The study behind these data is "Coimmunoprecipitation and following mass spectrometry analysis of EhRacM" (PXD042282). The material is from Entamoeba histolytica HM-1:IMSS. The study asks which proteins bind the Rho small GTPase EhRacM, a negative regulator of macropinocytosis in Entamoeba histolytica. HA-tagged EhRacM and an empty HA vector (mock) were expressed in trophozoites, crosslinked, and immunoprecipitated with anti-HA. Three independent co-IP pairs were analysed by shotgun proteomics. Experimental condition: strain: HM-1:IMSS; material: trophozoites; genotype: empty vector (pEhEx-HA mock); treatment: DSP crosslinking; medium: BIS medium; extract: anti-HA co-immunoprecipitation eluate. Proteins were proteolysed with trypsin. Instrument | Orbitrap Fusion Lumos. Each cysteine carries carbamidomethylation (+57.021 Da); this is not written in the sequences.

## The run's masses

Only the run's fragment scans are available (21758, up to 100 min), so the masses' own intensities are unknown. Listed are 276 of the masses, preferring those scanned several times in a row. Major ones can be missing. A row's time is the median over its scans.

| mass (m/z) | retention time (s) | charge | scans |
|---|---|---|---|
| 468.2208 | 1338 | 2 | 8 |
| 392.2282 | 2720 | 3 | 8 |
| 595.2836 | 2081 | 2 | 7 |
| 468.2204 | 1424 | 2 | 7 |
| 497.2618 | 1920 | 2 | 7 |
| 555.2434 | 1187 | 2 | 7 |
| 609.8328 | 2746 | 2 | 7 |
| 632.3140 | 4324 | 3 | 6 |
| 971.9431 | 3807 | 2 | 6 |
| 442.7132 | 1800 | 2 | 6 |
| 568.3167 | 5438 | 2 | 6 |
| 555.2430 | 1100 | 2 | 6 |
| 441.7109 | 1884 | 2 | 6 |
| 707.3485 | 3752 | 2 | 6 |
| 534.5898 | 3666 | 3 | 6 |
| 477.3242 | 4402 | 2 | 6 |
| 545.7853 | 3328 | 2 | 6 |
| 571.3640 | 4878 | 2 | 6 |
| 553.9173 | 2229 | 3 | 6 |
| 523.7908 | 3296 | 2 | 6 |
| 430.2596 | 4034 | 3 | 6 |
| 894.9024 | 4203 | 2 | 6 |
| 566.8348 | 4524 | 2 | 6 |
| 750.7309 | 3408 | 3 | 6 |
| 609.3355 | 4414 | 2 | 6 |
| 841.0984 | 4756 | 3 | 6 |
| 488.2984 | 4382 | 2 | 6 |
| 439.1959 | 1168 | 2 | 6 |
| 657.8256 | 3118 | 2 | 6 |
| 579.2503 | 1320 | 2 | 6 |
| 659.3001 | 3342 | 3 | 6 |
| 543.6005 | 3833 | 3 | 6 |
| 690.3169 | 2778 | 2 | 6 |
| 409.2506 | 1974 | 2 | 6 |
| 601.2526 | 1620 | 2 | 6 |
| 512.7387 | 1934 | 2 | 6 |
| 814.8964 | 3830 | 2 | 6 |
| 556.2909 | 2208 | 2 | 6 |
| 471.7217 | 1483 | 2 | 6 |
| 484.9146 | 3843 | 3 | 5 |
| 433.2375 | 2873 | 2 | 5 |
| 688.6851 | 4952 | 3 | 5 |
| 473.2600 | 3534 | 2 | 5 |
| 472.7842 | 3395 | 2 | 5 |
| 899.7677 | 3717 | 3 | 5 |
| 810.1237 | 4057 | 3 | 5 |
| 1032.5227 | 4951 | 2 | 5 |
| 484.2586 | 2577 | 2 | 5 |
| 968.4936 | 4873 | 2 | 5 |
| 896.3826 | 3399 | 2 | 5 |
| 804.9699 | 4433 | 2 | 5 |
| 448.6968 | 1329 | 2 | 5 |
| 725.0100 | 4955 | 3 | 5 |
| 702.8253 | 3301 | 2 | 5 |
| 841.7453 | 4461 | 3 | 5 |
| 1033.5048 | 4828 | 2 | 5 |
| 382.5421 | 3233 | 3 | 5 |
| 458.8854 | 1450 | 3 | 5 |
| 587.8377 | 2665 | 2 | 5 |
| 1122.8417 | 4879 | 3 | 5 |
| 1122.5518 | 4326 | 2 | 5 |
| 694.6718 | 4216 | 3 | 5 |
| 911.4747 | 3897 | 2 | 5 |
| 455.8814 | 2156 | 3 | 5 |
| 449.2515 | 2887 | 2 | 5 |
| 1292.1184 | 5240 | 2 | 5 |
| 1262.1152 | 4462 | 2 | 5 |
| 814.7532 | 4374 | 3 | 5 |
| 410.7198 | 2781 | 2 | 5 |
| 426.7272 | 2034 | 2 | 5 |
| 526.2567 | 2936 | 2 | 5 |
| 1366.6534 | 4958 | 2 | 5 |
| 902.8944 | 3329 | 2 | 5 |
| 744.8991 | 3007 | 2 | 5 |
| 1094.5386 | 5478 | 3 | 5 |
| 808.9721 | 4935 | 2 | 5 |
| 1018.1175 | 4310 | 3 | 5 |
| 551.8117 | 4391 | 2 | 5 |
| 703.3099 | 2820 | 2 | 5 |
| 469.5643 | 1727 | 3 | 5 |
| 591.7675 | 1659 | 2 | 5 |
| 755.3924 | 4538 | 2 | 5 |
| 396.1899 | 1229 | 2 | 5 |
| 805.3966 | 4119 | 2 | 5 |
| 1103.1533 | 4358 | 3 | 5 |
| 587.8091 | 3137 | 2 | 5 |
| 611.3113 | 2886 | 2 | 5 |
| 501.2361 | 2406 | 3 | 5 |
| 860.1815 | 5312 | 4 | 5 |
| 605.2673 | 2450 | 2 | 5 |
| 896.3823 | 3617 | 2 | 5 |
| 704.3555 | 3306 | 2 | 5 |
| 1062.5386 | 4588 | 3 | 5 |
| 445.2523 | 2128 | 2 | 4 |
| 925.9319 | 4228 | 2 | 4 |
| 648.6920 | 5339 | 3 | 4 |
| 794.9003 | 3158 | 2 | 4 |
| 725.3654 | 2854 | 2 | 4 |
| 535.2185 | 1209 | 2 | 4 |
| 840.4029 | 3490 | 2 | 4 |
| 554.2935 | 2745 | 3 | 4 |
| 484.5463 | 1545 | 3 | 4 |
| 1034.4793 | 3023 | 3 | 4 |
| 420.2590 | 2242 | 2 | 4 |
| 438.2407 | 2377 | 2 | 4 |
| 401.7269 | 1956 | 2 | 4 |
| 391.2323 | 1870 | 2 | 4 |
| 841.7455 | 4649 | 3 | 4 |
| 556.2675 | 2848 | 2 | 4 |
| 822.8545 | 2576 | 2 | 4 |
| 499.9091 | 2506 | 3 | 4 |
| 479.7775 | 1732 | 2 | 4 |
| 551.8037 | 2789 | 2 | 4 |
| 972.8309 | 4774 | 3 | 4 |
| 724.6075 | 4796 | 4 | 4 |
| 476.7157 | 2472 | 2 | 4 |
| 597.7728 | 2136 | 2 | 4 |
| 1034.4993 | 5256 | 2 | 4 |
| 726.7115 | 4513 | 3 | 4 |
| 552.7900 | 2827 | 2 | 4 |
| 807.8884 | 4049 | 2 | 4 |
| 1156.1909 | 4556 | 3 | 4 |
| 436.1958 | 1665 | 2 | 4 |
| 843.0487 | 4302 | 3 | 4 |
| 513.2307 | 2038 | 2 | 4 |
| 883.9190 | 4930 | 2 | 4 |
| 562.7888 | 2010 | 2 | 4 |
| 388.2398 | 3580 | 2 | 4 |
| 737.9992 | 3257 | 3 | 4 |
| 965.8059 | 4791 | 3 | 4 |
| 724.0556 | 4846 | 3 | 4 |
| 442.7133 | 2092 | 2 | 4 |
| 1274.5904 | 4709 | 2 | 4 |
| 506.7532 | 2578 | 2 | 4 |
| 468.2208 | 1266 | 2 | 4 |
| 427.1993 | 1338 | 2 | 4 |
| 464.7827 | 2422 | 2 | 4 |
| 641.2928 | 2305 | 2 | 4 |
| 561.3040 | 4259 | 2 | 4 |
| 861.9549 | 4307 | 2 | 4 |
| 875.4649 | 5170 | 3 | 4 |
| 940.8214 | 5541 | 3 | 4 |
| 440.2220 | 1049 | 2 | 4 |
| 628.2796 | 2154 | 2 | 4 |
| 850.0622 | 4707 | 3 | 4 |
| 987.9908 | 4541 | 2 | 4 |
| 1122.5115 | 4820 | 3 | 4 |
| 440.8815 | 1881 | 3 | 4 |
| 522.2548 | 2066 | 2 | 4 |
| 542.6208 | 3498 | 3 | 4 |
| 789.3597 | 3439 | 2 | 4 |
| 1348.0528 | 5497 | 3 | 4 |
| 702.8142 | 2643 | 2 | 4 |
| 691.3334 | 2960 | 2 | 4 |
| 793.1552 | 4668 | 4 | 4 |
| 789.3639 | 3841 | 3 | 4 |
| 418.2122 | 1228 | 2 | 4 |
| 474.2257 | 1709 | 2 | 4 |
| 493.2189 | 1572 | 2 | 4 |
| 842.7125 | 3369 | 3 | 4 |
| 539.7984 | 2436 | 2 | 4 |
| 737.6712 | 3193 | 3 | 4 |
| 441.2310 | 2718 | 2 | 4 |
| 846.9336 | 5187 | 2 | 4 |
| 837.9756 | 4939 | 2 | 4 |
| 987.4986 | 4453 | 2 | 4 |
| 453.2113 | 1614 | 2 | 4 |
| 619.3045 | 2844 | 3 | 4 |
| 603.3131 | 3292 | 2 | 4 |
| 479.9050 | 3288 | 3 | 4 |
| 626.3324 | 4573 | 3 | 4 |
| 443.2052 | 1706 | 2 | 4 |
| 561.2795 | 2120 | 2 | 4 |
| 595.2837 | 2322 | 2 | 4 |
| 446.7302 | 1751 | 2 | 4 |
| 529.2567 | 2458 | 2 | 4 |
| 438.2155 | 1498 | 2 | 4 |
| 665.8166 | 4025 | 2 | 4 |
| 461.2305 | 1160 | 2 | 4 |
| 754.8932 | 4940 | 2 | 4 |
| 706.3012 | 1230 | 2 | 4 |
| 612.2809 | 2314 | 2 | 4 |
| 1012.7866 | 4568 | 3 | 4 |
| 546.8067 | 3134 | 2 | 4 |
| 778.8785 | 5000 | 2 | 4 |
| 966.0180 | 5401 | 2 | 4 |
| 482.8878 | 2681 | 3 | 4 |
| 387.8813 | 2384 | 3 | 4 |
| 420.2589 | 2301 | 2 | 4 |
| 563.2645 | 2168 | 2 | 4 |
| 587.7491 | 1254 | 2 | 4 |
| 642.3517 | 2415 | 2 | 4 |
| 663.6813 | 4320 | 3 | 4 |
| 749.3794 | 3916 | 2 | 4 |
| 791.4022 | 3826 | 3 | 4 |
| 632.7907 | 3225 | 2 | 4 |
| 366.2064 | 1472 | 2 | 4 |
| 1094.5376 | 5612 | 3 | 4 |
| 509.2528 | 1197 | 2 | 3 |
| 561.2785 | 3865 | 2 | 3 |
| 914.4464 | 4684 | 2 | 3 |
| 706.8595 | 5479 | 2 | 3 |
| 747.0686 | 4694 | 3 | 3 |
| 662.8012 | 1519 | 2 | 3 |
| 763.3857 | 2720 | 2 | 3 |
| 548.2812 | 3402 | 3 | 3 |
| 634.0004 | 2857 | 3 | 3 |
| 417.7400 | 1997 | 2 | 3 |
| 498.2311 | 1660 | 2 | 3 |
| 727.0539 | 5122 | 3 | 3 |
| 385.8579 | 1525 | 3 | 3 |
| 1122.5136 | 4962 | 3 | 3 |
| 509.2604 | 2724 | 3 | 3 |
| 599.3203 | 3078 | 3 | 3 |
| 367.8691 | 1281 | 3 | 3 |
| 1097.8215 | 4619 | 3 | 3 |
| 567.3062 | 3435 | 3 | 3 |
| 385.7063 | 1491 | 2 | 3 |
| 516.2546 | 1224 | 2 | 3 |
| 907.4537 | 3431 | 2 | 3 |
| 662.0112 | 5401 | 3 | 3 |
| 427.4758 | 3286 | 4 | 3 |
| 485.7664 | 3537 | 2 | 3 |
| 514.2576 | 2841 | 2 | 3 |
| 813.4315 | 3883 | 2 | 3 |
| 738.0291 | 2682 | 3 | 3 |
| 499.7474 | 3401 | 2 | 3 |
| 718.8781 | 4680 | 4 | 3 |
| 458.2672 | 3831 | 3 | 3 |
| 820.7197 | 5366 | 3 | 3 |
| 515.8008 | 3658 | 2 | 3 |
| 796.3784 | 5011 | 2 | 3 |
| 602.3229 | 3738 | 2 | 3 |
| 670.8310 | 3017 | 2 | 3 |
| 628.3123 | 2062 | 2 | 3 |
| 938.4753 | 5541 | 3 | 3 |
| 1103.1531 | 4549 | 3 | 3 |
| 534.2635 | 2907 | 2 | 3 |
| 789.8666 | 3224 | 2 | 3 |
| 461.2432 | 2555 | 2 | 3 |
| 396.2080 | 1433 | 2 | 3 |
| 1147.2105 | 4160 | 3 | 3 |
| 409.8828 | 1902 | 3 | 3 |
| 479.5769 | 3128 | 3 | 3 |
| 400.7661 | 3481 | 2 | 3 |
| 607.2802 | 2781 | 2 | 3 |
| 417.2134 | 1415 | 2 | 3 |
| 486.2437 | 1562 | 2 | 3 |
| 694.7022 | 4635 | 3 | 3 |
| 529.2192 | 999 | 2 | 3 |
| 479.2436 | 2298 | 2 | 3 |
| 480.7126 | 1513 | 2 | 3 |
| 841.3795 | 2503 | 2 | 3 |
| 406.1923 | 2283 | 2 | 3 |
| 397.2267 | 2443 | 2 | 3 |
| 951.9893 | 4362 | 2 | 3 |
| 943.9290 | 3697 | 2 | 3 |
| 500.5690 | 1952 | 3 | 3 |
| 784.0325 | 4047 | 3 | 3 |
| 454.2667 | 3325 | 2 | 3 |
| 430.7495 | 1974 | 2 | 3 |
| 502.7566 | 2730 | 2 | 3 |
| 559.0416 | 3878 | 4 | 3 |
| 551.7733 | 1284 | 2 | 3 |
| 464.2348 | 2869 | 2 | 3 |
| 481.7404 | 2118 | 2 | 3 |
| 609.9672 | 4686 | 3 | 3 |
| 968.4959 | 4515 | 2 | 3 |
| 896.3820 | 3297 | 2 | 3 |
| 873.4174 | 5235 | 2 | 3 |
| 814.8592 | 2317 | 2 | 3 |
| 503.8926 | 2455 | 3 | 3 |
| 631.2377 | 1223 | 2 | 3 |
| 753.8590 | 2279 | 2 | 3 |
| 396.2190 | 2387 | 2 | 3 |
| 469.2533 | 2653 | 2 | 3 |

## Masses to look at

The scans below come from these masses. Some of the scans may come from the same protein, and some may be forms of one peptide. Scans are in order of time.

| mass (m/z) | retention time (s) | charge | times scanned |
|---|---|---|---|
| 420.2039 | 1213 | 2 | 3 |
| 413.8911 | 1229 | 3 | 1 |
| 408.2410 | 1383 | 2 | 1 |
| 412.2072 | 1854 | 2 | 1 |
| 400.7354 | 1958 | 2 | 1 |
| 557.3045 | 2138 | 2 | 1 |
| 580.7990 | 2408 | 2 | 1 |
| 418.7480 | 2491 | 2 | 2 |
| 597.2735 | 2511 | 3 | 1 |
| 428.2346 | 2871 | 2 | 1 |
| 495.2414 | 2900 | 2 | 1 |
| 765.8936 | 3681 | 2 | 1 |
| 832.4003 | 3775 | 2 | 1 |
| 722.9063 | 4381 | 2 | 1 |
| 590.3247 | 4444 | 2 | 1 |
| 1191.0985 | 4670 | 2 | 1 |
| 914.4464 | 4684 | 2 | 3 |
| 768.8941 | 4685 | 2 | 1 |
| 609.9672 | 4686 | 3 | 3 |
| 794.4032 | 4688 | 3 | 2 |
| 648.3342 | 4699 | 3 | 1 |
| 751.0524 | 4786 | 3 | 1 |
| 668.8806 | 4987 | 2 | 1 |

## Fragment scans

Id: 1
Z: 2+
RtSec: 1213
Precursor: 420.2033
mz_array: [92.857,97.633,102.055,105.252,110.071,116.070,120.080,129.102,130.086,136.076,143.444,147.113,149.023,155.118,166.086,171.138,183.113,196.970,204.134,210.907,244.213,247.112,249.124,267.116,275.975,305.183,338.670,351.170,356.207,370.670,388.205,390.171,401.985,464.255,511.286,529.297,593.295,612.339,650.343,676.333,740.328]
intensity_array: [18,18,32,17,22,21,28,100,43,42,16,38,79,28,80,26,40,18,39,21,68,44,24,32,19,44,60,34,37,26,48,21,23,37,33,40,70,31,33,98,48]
Match: VM[Oxidation]EIM[Oxidation]GK
P(correct): 0.99
Protein: VWFA domain-containing protein (EHI_096790, C4LWI9)
Ion assignments:
102.06,E immonium
129.10,y1-H2O
130.09,y1-NH3
147.11,y1
183.11,b2-CH4SO
204.13,y2
247.11,b2
338.67,y6-CH4SO^2+
351.17,y3
370.67,y6^2+
388.21,parent-CH4SO^2+
390.17,internal M[Oxidation]EI
464.26,y4
529.30,y5-CH4SO
593.30,y5
676.33,y6-CH4SO
740.33,y6

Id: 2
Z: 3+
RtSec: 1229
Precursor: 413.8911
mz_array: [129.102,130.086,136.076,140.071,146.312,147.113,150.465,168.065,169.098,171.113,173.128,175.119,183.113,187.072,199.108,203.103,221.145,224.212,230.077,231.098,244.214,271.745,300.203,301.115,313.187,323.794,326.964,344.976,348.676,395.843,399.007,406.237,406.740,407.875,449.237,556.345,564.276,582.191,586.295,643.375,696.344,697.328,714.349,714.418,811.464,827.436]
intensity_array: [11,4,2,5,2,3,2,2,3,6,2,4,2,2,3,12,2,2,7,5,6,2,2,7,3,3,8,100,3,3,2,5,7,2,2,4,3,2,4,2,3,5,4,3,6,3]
Match: TEPTPASPSKPK
P(correct): 0.99
Protein: LIM zinc finger domain containing protein (EHI_110280, C4LU80)
Ion assignments:
129.10,y1-H2O
130.09,y1-NH3
147.11,y1
203.10,a2
221.15,y4-H2O^2+
231.10,b2
313.19,y6-H2O^2+
406.24,y8^2+
556.35,y5
643.38,y6
714.42,y7
811.46,y8

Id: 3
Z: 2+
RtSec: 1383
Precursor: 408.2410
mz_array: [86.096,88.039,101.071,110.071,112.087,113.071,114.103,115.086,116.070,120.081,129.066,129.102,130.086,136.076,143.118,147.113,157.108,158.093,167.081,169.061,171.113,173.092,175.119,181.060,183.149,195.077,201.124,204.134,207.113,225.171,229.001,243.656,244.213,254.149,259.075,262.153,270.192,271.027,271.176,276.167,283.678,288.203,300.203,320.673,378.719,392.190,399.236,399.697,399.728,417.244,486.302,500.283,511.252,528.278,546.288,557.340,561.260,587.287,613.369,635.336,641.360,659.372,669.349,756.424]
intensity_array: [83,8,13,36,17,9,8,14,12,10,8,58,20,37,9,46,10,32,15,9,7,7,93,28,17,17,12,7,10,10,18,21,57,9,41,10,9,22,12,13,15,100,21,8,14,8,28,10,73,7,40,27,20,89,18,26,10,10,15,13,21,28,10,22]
Match: KQAAEIR
P(correct): 0.70
Protein: Uncharacterized protein (EHI_186900, C4LVQ7), if the peptide is right
Ion assignments:
86.10,L/I immonium
101.07,Q immonium
112.09,R-NH3 immonium
157.11,y1-H2O
158.09,y1-NH3
175.12,y1
270.19,y2-H2O
271.18,y2-NH3
288.20,y2
300.20,a3
399.24,b4
399.73,parent-NH3^2+
417.24,y3
500.28,a5
511.25,b5-NH3
528.28,b5
613.37,a6
641.36,b6

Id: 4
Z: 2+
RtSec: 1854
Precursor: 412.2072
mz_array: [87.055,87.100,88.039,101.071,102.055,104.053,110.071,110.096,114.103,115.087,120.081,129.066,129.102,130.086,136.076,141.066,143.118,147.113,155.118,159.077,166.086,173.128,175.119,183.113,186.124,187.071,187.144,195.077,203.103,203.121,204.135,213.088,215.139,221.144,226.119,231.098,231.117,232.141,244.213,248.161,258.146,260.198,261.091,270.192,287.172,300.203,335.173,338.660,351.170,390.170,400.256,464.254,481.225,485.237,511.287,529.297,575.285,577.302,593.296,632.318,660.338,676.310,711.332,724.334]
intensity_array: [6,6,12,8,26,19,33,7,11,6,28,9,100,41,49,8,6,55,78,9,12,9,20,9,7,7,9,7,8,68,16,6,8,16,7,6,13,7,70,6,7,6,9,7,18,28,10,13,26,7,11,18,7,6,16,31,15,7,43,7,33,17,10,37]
Relative to scan 1, the neutral mass is about 15.99 Da lighter. The peaks in common include scan 1's y1, y2, y3, y4 and y5. Moved by the same mass: scan 1's b2 to 231.12, y6 to 724.33.
Match: VMEIM[Oxidation]GK
P(correct): 0.99
Protein: VWFA domain-containing protein (EHI_096790, C4LWI9)
Ion assignments:
102.06,E immonium
104.05,M immonium
129.10,y1-H2O
130.09,y1-NH3
147.11,y1
186.12,y2-H2O
203.12,a2
204.14,y2
231.12,b2
287.17,y3-CH4SO
351.17,y3
390.17,internal EIM[Oxidation]
400.26,y4-CH4SO
464.25,y4
529.30,y5-CH4SO
575.29,y5-H2O
593.30,y5
660.34,y6-CH4SO
724.33,y6

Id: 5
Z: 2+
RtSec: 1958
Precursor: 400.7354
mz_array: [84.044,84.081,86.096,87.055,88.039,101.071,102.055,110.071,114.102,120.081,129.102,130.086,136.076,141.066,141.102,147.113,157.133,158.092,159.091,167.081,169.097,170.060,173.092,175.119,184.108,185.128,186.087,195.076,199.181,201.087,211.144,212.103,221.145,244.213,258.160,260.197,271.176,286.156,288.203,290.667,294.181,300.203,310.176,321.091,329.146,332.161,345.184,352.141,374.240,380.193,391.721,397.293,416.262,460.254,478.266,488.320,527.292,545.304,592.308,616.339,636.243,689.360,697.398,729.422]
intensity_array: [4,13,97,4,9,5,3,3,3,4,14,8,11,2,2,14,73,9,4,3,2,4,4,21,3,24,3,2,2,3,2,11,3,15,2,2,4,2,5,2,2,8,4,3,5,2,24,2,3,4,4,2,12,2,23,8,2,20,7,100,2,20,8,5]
Match: ALAEQIR
P(correct): 0.99
Protein: Uncharacterized protein (EHI_186900, C4LVQ7)
Ion assignments:
84.04,E-H2O immonium
86.10,L/I immonium
101.07,Q immonium
102.06,E immonium
157.13,a2
158.09,y1-NH3
173.09,internal AE-CO
175.12,y1
185.13,b2
201.09,internal AE
271.18,y2-NH3
288.20,y2
329.15,internal AEQ
416.26,y3
527.29,y4-H2O
545.30,y4
616.34,y5
729.42,y6

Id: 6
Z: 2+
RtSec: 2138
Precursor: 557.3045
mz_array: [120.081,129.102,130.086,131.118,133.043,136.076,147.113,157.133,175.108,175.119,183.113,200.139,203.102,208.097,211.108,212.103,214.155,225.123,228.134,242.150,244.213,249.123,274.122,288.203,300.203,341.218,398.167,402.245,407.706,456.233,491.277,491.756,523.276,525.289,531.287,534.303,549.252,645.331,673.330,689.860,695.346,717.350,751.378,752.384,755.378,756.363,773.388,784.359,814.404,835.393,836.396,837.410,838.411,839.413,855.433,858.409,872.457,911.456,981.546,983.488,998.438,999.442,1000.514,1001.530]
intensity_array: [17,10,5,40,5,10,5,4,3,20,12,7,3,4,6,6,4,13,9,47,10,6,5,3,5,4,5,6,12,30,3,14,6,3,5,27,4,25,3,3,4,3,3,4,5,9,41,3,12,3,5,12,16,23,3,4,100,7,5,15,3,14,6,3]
Match: IQVQNENLR
P(correct): 0.99
Protein: Uncharacterized protein (EHI_081630, C4M684)
Ion assignments:
175.12,y1
200.14,internal QV-CO
214.16,a2
225.12,b2-NH3
228.13,internal QV
242.15,b2
288.20,y2
341.22,b3
402.25,y3
491.76,y8-H2O^2+
531.29,y4
645.33,y5
755.38,y6-H2O
756.36,y6-NH3
773.39,y6
855.43,y7-NH3
872.46,y7
983.49,y8-NH3
1000.51,y8

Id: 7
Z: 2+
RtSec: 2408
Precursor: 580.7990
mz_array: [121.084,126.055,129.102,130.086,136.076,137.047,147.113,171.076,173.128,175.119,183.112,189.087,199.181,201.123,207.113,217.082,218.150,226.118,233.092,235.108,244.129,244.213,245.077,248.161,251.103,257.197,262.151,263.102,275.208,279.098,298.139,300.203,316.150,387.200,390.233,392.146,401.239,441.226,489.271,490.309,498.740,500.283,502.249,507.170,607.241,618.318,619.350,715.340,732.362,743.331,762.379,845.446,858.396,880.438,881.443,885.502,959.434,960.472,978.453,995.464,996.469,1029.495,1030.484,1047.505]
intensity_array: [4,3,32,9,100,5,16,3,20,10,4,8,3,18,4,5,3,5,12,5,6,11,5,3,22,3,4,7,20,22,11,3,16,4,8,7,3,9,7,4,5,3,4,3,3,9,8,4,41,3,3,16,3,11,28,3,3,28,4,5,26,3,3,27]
Match: LSDINENLSR
P(correct): 0.99
Protein: Uncharacterized protein (EHI_169970, C4M1B9)
Ion assignments:
173.13,a2
175.12,y1
183.11,b2-H2O
201.12,b2
262.15,y2
298.14,b3-H2O
316.15,b3
618.32,y5
715.34,y6-NH3
732.36,y6
845.45,y7
881.44,b8-H2O
960.47,y8
1029.50,y9-H2O
1030.48,y9-NH3
1047.51,y9

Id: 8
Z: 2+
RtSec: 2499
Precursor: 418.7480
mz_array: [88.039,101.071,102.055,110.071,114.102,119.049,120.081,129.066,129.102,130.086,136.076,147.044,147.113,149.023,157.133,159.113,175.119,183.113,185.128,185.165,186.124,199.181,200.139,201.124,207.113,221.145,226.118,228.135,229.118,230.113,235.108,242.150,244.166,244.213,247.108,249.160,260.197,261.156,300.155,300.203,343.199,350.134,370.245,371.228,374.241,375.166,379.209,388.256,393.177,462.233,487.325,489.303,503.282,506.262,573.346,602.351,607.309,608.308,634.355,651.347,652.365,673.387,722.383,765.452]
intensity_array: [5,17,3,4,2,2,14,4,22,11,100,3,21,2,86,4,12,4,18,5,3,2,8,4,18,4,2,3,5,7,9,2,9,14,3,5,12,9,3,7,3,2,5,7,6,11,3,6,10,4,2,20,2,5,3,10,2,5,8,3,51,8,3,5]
Match: ALYTQLK
P(correct): 0.99
Protein: Uncharacterized protein (EHI_186900, C4LVQ7)
Ion assignments:
101.07,Q immonium
129.10,y1-H2O
130.09,y1-NH3
136.08,Y immonium
147.11,y1
157.13,a2
185.13,b2
230.11,internal TQ
242.15,internal QL
260.20,y2
343.20,internal TQL
370.25,y3-H2O
371.23,y3-NH3
375.17,internal YTQ-H2O
388.26,y3
393.18,internal YTQ
489.30,y4
506.26,internal LYTQ
634.36,y5-H2O
652.37,y5
765.45,y6
Further peaks fit a co-eluting peptide: YADILNK, 2+, precursor 418.73. Ions: b2 235.11, y2 261.16, b3 350.13, y3 374.24, y4 487.33, y5 602.35, y6 673.39

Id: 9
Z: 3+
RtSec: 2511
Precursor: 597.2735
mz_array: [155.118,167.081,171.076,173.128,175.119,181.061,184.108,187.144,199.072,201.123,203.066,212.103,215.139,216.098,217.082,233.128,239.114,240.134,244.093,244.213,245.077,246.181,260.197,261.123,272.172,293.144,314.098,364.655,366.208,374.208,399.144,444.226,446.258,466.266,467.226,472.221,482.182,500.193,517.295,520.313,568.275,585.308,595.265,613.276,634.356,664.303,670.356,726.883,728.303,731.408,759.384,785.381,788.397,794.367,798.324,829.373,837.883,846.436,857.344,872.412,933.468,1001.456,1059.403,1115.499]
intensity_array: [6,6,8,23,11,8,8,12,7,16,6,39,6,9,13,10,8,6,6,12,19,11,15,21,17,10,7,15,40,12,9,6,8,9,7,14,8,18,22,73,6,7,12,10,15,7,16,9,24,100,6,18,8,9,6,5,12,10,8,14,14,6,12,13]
Match: NM[Oxidation]HTIDESDPNPYIK
P(correct): 0.99
Protein: VWFA domain-containing protein (EHI_096790, C4LWI9)
Ion assignments:
184.11,internal PN-CO
187.14,internal TI-CO
199.07,internal ES-H2O
203.07,internal SD
212.10,internal PN
215.14,internal TI
217.08,internal ES
233.13,internal PY-CO
239.11,internal HT
245.08,internal DE
260.20,y2
261.12,internal PY
364.66,b6^2+
366.21,y6^2+
374.21,internal PYI
399.14,b3
467.23,internal HTID
472.22,internal PNPY
482.18,b4-H2O
500.19,b4
520.31,y4
585.31,internal PNPYI
595.27,b5-H2O
613.28,b5
634.36,y5
664.30,b6-CH4SO
728.30,b6
731.41,y6
829.37,y14-H2O^2+
846.44,y7
857.34,b7
933.47,y8
1059.40,b9

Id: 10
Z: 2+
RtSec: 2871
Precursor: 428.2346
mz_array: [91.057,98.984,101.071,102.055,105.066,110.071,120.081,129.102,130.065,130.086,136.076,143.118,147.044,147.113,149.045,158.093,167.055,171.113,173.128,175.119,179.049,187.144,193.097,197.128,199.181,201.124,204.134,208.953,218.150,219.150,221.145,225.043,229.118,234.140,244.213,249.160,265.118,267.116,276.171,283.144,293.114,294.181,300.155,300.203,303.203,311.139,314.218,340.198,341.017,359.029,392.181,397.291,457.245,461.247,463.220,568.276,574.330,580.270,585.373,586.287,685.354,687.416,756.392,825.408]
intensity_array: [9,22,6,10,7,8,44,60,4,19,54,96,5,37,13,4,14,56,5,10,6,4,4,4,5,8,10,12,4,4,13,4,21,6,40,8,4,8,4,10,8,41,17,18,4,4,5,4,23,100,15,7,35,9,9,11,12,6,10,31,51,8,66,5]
Match: VAVEYFK
P(correct): 0.99
Protein: Uncharacterized protein (EHI_169970, C4M1B9)
Ion assignments:
102.06,E immonium
120.08,F immonium
129.10,y1-H2O
130.09,y1-NH3
136.08,Y immonium
143.12,a2
147.11,y1
171.11,b2
201.12,internal VE-CO
229.12,internal VE
265.12,internal EY-CO
276.17,y2-H2O
283.14,internal YF-CO
293.11,internal EY
294.18,y2
300.16,internal AVE
311.14,internal YF
392.18,internal VEY
457.25,y3
463.22,internal AVEY
568.28,y4-H2O
586.29,y4
685.35,y5
756.39,y6

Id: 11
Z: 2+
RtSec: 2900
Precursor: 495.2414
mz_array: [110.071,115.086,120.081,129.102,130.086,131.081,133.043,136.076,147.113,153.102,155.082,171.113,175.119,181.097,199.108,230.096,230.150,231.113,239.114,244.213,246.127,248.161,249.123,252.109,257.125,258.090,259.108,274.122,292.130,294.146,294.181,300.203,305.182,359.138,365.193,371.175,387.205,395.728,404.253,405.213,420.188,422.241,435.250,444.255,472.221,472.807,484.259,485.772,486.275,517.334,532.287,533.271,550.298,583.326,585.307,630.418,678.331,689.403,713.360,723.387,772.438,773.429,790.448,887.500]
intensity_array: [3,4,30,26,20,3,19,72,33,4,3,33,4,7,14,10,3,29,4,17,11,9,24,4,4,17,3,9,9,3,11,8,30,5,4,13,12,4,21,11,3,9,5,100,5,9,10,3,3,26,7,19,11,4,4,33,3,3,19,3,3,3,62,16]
Match: EFYQQFK
P(correct): 0.99
Protein: Uncharacterized protein (EHI_186900, C4LVQ7)
Ion assignments:
120.08,F immonium
129.10,y1-H2O
130.09,y1-NH3
136.08,Y immonium
147.11,y1
249.12,a2
259.11,b2-H2O
294.18,y2
405.21,y3-NH3
420.19,internal YQQ
422.24,y3
532.29,y4-H2O
533.27,y4-NH3
550.30,y4
713.36,y5
Further peaks fit a co-eluting peptide: TPCLLVGTK, 2+, precursor 494.78. Ions: b2 199.11, y2 248.16, y3 305.18, b3 359.14, y4 404.25, b4 472.22, y5 517.33, b5 585.31, y6 630.42, y7 790.45, y8 887.50

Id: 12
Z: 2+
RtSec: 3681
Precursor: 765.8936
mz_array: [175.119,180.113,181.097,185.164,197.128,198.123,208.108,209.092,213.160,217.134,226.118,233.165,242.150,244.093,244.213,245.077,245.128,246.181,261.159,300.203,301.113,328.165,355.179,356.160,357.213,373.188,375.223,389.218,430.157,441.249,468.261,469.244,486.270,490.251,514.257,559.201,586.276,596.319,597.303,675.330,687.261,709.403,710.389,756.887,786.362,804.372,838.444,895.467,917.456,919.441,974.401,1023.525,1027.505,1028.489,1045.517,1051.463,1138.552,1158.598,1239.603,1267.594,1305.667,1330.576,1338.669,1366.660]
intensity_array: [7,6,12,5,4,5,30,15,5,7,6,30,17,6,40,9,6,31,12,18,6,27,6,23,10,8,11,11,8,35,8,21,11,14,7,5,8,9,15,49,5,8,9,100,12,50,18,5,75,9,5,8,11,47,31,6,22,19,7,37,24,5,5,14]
Match: QPFLQLEGQDEVK
P(correct): 0.99
Protein: LIM zinc finger domain containing protein (EHI_110280, C4LU80)
Ion assignments:
198.12,a2
208.11,b2-H2O
209.09,b2-NH3
217.13,internal PF-CO
226.12,b2
233.17,internal FL-CO
242.15,internal LQ
244.09,internal QD
245.08,internal DE
245.13,internal PF
246.18,y2
261.16,internal FL
301.11,internal GQD
355.18,b3-H2O
356.16,b3-NH3
357.21,y3-H2O
373.19,b3
375.22,y3
389.22,internal FLQ
430.16,internal EGQD
468.26,b4-H2O
469.24,b4-NH3
486.27,b4
490.25,y4
514.26,y9-H2O^2+
596.32,b5-H2O
597.30,b5-NH3
675.33,y6
709.40,b6-H2O
710.39,b6-NH3
756.89,parent-H2O^2+
786.36,y7-H2O
804.37,y7
838.44,b7-H2O
895.47,b8-H2O
917.46,y8
1023.53,b9-H2O
1027.51,y9-H2O
1028.49,y9-NH3
1045.52,y9
1138.55,b10-H2O
1158.60,y10
1267.59,b11-H2O
1305.67,y11
1366.66,b12-H2O

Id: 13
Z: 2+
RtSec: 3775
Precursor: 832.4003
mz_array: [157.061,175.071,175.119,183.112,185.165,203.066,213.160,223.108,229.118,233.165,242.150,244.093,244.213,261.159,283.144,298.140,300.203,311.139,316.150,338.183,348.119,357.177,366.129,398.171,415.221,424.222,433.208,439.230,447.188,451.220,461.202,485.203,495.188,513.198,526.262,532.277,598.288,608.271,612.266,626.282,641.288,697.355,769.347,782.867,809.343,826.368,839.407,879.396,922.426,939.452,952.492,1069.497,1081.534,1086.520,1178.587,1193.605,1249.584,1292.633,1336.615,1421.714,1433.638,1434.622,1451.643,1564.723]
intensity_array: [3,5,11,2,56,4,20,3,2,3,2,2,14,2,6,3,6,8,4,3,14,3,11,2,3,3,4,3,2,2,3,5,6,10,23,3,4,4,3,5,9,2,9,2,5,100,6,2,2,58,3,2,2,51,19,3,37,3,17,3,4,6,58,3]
Match: no reliable match
Some peaks fit a peptide that may have been co-isolated: VLNSYFIGQDSTYR, 2+, precursor 831.91. Ions: y1 175.12, b2 213.16, y2 338.18, y3 439.23, y4 526.26, y5 641.29, y6 769.35, y7 826.37, y8 939.45, y9 1086.52, y10 1249.58, y11 1336.62

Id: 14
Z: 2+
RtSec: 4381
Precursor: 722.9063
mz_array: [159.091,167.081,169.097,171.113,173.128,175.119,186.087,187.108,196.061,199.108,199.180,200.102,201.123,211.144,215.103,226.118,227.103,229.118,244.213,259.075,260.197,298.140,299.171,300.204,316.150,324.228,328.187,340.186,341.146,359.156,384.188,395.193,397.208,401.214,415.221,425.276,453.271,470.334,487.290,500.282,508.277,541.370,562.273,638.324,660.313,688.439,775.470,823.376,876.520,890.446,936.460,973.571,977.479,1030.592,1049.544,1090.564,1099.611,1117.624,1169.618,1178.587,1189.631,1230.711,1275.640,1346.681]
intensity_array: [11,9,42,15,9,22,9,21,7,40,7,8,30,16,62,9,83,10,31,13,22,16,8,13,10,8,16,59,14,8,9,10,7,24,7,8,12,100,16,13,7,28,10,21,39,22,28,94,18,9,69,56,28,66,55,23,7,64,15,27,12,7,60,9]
Match: VDLSGPTSFAPLIK
P(correct): 0.99
Protein: VWFA domain-containing protein (EHI_096790, C4LWI9)
Ion assignments:
187.11,a2
215.10,b2
260.20,y2
298.14,internal DLS-H2O
316.15,internal DLS
324.23,internal PLI
328.19,b3
397.21,b4-H2O
415.22,b4
470.33,y4
487.29,y9^2+
541.37,y5
688.44,y6
775.47,y7
876.52,y8
973.57,y9
1030.59,y10
1099.61,y11-H2O
1117.62,y11
1230.71,y12
Further peaks fit a co-eluting peptide: EM[Oxidation]STESVAQVLSNTLYSHR, 3+, precursor 723.35. Ions: y1 175.12, y4 562.27, y7 890.45, y8 977.48, y9 1090.56, y10 1189.63

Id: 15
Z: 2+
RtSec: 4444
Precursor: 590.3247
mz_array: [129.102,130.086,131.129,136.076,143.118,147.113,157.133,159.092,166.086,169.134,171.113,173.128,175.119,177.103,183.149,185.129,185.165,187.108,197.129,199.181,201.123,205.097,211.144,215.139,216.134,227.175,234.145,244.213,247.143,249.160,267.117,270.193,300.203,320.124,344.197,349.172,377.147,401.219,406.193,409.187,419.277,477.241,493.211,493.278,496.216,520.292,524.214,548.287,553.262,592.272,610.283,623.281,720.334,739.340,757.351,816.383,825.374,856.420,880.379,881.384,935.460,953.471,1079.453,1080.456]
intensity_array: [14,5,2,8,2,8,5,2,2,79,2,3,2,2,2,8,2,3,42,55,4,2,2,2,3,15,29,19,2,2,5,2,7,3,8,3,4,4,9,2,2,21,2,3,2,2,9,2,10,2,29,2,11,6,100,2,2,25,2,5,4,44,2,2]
Match: LIPVFGFGDSK
P(correct): 0.99
Protein: VWFA domain-containing protein (EHI_096790, C4LWI9)
Ion assignments:
129.10,y1-H2O
130.09,y1-NH3
147.11,y1
169.13,internal PV-CO
177.10,internal FG-CO
183.15,internal IP-CO
197.13,internal PV
199.18,a2
205.10,internal FG
211.14,internal IP
216.13,y2-H2O
227.18,b2
234.15,y2
247.14,internal VF
320.12,internal FGD
344.20,internal PVF
349.17,y3
377.15,internal GFGD
401.22,internal PVFG
406.19,y4
409.19,internal FGFG
477.24,y9^2+
548.29,internal PVFGF
553.26,y5
592.27,y6-H2O
610.28,y6
739.34,y7-H2O
757.35,y7
856.42,y8
935.46,y9-H2O
953.47,y9

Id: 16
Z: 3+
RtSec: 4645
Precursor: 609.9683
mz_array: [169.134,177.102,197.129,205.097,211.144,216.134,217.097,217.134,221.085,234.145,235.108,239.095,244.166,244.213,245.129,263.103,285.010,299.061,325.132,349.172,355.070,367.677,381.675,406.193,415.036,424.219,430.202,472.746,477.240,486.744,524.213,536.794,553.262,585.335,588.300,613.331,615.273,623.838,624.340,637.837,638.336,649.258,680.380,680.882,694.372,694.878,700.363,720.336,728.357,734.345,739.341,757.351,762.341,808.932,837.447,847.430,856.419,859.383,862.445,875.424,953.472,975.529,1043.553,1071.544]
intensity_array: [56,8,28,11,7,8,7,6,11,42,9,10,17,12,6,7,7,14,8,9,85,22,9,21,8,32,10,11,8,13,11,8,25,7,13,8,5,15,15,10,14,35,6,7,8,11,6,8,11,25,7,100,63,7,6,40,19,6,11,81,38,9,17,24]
Against scan 15, this peptide measures about 648.25 Da heavier. The peaks in common include scan 15's y2, y3, y4, y5, y7, y8, y9 and y9^2+. Moved by the same mass: scan 15's b2 to 875.42 (b7 here).
Match: FDDDRLIPVFGFGDSK
P(correct): 0.99
Protein: VWFA domain-containing protein (EHI_096790, C4LWI9)
Ion assignments:
169.13,internal PV-CO
177.10,internal FG-CO
197.13,internal PV
205.10,internal FG
211.14,internal IP
216.13,y2-H2O
234.15,y2
235.11,a2
263.10,b2
325.13,b5^2+
349.17,y3
381.68,b6^2+
406.19,y4
477.24,y9^2+
486.74,b8^2+
553.26,y5
649.26,b5
734.35,a6
739.34,y7-H2O
757.35,y7
762.34,b6
847.43,a7
856.42,y8
875.42,b7
953.47,y9
1043.55,a9
1071.54,b9

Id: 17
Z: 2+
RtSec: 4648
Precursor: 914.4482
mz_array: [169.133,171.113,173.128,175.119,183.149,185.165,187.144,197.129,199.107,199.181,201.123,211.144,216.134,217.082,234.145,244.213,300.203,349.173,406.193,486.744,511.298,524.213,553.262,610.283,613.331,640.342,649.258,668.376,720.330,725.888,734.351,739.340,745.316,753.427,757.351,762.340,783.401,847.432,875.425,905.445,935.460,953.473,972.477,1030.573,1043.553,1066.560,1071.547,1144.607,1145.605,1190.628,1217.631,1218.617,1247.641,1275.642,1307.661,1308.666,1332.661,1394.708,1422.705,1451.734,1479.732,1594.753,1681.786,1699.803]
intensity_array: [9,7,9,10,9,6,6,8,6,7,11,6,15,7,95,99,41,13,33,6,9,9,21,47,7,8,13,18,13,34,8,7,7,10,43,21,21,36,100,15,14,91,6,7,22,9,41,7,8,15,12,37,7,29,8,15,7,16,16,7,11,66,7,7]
Same neutral mass as scan 16, at another charge and at about the same time. The peaks in common include that scan's b8^2+, b9, y2, y3, y4, y5, y7 and y9.
Match: FDDDRLIPVFGFGDSK
P(correct): 0.99
Protein: VWFA domain-containing protein (EHI_096790, C4LWI9)
Ion assignments:
169.13,internal PV-CO
183.15,internal IP-CO
197.13,internal PV
211.14,internal IP
216.13,y2-H2O
234.15,y2
349.17,y3
406.19,y4
486.74,b8^2+
553.26,y5
610.28,y6
649.26,b5
668.38,y12^2+
725.89,y13^2+
734.35,a6
739.34,y7-H2O
745.32,b6-NH3
757.35,y7
762.34,b6
783.40,y14^2+
847.43,a7
875.43,b7
905.45,parent-H2O^2+
935.46,y9-H2O
953.47,y9
972.48,b8
1043.55,a9
1066.56,y10
1071.55,b9
1190.63,a10
1218.62,b10
1247.64,a11
1275.64,b11
1394.71,a12
1422.71,b12
1451.73,a13
1479.73,b13
1594.75,b14
1681.79,b15

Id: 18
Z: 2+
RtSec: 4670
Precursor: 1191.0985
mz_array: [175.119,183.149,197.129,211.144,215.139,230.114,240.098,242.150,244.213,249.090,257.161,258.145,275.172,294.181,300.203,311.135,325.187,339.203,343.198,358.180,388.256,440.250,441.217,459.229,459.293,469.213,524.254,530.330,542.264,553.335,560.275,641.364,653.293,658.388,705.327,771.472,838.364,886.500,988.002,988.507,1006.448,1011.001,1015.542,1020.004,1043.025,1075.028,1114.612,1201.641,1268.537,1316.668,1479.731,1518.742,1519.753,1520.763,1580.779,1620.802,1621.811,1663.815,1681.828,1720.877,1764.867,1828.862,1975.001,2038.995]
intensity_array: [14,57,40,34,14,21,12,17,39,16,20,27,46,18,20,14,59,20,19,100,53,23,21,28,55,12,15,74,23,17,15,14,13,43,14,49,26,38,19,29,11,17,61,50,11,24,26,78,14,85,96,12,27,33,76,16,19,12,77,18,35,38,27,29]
Match: ITQPIM[Oxidation]TTYDSVEDLQAALQK
P(correct): 0.99
Protein: VWFA domain-containing protein (EHI_096790, C4LWI9)
Ion assignments:
183.15,internal PI-CO
197.13,b2-H2O
211.14,internal PI
215.14,b2
230.11,internal TQ
242.15,internal LQ
249.09,internal M[Oxidation]T
257.16,y2-H2O
258.15,y2-NH3
275.17,y2
325.19,b3-H2O
339.20,internal QPI
343.20,b3
358.18,internal PIM[Oxidation]
388.26,y3
440.25,b4
459.23,internal PIM[Oxidation]T
459.29,y4
530.33,y5
553.34,b5
560.28,internal PIM[Oxidation]TT
641.36,y6-NH3
658.39,y6
771.47,y7
886.50,y8
988.00,y18-CH4SO^2+
988.51,y18-CH4SO^2+ M+1
1011.00,y18-H2O^2+
1015.54,y9
1020.00,y18^2+
1075.03,y19-H2O^2+
1114.61,y10
1201.64,y11
1316.67,y12
1479.73,y13
1580.78,y14
1663.82,y15-H2O
1681.83,y15
1764.87,y16-CH4SO
1828.86,y16
1975.00,y18-CH4SO
2039.00,y18

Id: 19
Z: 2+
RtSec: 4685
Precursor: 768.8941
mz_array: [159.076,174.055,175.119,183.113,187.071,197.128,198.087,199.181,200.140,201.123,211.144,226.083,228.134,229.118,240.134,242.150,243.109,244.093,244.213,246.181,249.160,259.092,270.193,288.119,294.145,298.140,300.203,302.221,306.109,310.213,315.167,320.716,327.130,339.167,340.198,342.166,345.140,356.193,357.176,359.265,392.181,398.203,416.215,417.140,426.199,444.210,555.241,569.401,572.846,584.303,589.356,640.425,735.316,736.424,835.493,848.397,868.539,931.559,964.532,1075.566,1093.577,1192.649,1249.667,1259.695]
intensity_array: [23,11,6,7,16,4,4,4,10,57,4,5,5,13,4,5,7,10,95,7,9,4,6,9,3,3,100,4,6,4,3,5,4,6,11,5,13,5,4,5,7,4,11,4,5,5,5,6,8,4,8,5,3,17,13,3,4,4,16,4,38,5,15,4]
Match: TGEGVEEVFTEIVK
P(correct): 0.99
Protein: Rab family GTPase (EHI_122730, A0A8U0WNZ1)
Ion assignments:
159.08,b2
226.08,internal GEG-H2O
244.09,internal GEG
246.18,y2
288.12,b3
327.13,b4-H2O
345.14,b4
359.27,y3
416.22,a5
426.20,b5-H2O
444.21,b5
555.24,b6-H2O
589.36,y5
736.42,y6
835.49,y7
964.53,y8
1075.57,y9-H2O
1093.58,y9
1192.65,y10
1249.67,y11

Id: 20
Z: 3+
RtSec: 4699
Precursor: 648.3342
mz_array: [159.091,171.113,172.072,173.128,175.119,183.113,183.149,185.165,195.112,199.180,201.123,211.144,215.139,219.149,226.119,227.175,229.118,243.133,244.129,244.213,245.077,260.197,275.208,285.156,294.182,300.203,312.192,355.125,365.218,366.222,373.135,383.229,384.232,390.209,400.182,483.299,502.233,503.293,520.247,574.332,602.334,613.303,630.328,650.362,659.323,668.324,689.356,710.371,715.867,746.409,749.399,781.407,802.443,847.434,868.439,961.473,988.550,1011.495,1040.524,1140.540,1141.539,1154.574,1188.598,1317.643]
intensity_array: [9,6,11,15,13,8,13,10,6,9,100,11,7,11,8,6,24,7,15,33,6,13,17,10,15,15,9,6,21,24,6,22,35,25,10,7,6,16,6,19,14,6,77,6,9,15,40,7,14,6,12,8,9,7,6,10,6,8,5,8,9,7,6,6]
Match: DLNGIIENLNHTDAYLK
P(correct): 0.99
Protein: Uncharacterized protein (EHI_169970, C4M1B9)
Ion assignments:
201.12,a2
229.12,b2
260.20,y2
285.16,internal LNG
400.18,b4
659.32,y11^2+
710.37,y6
715.87,y12^2+
847.43,y7
961.47,y8
1188.60,y10
1317.64,y11

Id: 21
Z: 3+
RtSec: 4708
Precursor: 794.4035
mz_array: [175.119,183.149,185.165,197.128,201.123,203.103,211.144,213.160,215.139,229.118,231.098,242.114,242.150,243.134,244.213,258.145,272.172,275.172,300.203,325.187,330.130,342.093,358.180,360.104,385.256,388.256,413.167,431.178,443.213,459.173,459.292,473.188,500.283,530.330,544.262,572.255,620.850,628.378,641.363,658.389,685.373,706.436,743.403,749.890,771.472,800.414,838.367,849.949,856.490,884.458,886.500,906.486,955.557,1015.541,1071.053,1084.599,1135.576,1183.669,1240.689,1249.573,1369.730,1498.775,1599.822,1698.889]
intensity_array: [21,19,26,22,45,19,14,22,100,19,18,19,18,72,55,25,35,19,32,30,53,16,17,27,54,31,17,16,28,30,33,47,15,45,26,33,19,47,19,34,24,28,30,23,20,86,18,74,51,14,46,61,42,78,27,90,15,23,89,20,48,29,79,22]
Same neutral mass as scan 18, at another charge. The peaks in common include that scan's y2, y3, y4, y5, y6, y7, y8 and y9.
Match: ITQPIM[Oxidation]TTYDSVEDLQAALQK
P(correct): 0.90
Protein: VWFA domain-containing protein (EHI_096790, C4LWI9)
Ion assignments:
197.13,b2-H2O
215.14,b2
258.15,y2-NH3
275.17,y2
325.19,b3-H2O
358.18,internal PIM[Oxidation]
388.26,y3
431.18,internal DSVE
459.29,y4
530.33,y5
641.36,y6-NH3
658.39,y6
771.47,y7
884.46,b8-H2O
886.50,y8
1015.54,y9
1249.57,b11-H2O
Further peaks fit a co-eluting peptide: IEDDVLVTEEGVEVLDKDIPR, 3+, precursor 795.08. Ions: y1 175.12, b2 243.13, y2 272.17, y3 385.26, b4 473.19, y4 500.28, b5 572.26, y5 628.38, y6 743.40, y7 856.49, y8 955.56, y9 1084.60, y10 1183.67, y11 1240.69, y12 1369.73, y13 1498.78, y14 1599.82, y15 1698.89

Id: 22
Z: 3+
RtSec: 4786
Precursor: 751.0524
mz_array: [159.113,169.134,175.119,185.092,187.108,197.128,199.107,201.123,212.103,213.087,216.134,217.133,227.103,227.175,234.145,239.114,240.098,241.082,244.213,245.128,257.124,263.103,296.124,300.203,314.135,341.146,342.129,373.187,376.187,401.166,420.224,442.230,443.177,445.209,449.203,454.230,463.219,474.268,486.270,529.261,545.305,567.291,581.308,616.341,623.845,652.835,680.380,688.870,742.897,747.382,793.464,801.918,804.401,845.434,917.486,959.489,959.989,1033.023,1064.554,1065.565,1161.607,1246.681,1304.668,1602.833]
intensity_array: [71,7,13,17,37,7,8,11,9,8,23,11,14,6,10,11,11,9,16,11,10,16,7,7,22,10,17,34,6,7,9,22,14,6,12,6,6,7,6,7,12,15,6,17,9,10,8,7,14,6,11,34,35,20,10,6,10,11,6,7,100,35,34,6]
Match: SVFDLSPESKPFLGMAAAVER
P(correct): 0.99
Protein: VWFA domain-containing protein (EHI_096790, C4LWI9)
Ion assignments:
159.11,a2
175.12,y1
185.09,internal SP
187.11,b2
199.11,internal PE-CO
201.12,internal LS
216.13,internal SK
217.13,internal PF-CO
227.10,internal PE
245.13,internal PF
263.10,internal FD
296.12,internal SPE-H2O
314.14,internal SPE
373.19,internal LGMA
376.19,internal FDL
401.17,internal SPES
442.23,internal PESK
449.20,b4
463.22,internal FDLS
474.27,y4
545.31,y5
581.31,y11^2+
616.34,y6
688.87,y13^2+
747.38,y7
801.92,y15^2+
804.40,y8
845.43,y16^2+
917.49,y9
959.49,y18^2+
959.99,y18^2+ M+1
1033.02,y19^2+
1064.55,y10
1065.57,y10 M+1
1161.61,y11
1602.83,y15

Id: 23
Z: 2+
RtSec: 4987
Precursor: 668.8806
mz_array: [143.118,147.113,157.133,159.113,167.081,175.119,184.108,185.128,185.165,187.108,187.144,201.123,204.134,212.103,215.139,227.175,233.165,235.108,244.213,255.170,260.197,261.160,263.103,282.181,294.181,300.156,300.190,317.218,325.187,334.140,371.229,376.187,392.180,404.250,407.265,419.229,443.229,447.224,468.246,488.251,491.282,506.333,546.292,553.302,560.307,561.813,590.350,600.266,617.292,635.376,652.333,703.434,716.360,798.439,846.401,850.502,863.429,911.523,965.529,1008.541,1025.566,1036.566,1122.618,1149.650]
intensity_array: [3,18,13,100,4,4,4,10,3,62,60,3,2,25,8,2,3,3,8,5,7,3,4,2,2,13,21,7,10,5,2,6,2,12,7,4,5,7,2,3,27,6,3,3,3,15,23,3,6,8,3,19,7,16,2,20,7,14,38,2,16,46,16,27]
Match: TLPNLYEVFIK
P(correct): 0.99
Protein: LIM zinc finger domain containing protein (EHI_110280, C4LU80)
Ion assignments:
147.11,y1
187.14,a2
215.14,b2
260.20,y2
294.18,b3-H2O
325.19,internal LPN
376.19,internal EVF
392.18,internal YEV
407.27,y3
488.25,internal PNLY
506.33,y4
553.30,y9-NH3^2+
561.81,y9^2+
617.29,internal PNLYE
635.38,y5
716.36,internal PNLYEV
798.44,y6
911.52,y7
1008.54,y8-NH3
1025.57,y8
1122.62,y9
Further peaks fit a co-eluting peptide: SVLADFLVSSGLK, 2+, precursor 668.38. Ions: b2 187.11, b3 300.19, y3 317.22, b4 371.23, y4 404.25, y5 491.28, y6 590.35, y7 703.43, y8 850.50, y9 965.53, y10 1036.57, y11 1149.65

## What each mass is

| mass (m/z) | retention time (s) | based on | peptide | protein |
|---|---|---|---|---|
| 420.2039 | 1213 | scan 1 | VM[Oxidation]EIM[Oxidation]GK | VWFA domain-containing protein (C4LWI9) |
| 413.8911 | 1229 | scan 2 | TEPTPASPSKPK | LIM zinc finger domain containing protein (C4LU80) |
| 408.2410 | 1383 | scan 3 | KQAAEIR (uncertain) | Uncharacterized protein (C4LVQ7), if the peptide is right |
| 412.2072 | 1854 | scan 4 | VMEIM[Oxidation]GK | VWFA domain-containing protein (C4LWI9) |
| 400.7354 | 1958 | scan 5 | ALAEQIR | Uncharacterized protein (C4LVQ7) |
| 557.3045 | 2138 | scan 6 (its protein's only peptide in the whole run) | IQVQNENLR | Uncharacterized protein (C4M684) (rests on one peptide) |
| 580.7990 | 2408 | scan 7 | LSDINENLSR | Uncharacterized protein (C4M1B9) |
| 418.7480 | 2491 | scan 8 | ALYTQLK | Uncharacterized protein (C4LVQ7) |
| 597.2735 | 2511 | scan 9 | NM[Oxidation]HTIDESDPNPYIK | VWFA domain-containing protein (C4LWI9) |
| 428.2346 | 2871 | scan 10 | VAVEYFK | Uncharacterized protein (C4M1B9) |
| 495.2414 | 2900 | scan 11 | EFYQQFK | Uncharacterized protein (C4LVQ7) |
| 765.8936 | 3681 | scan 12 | QPFLQLEGQDEVK | LIM zinc finger domain containing protein (C4LU80) |
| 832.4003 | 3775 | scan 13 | unassigned | - |
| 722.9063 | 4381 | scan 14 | VDLSGPTSFAPLIK | VWFA domain-containing protein (C4LWI9) |
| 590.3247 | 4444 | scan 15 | LIPVFGFGDSK | VWFA domain-containing protein (C4LWI9) |
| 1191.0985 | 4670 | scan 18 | ITQPIM[Oxidation]TTYDSVEDLQAALQK | VWFA domain-containing protein (C4LWI9) |
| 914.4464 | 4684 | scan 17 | FDDDRLIPVFGFGDSK | VWFA domain-containing protein (C4LWI9) |
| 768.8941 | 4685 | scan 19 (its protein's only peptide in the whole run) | TGEGVEEVFTEIVK | Rab family GTPase (A0A8U0WNZ1) (rests on one peptide) |
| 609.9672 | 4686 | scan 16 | FDDDRLIPVFGFGDSK | VWFA domain-containing protein (C4LWI9) |
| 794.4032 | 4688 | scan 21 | ITQPIM[Oxidation]TTYDSVEDLQAALQK | VWFA domain-containing protein (C4LWI9) |
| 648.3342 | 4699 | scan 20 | DLNGIIENLNHTDAYLK | Uncharacterized protein (C4M1B9) |
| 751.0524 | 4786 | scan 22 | SVFDLSPESKPFLGMAAAVER | VWFA domain-containing protein (C4LWI9) |
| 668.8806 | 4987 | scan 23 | TLPNLYEVFIK | LIM zinc finger domain containing protein (C4LU80) |

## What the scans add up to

- Scans 1, 4, 9, 14, 15, 16, 17, 18, 21 and 22: 7 peptides of VWFA domain-containing protein (EHI_096790, C4LWI9). These scans cover residues 13-33, 62-83, 88-103, 108-128 and 136-149 of its 263 residues.
- Scans 2, 12 and 23: 3 peptides of LIM zinc finger domain containing protein (EHI_110280, C4LU80). These scans cover residues 22-32, 74-86 and 129-140 of its 301 residues.
- Scans 5, 8 and 11: 3 peptides of Uncharacterized protein (EHI_186900, C4LVQ7). These scans cover residues 46-52, 93-99 and 144-150 of its 240 residues. Scan 3 may belong here too.
- Scans 7, 10 and 20: 3 peptides of Uncharacterized protein (EHI_169970, C4M1B9). These scans cover residues 97-103, 192-201 and 212-228 of its 368 residues.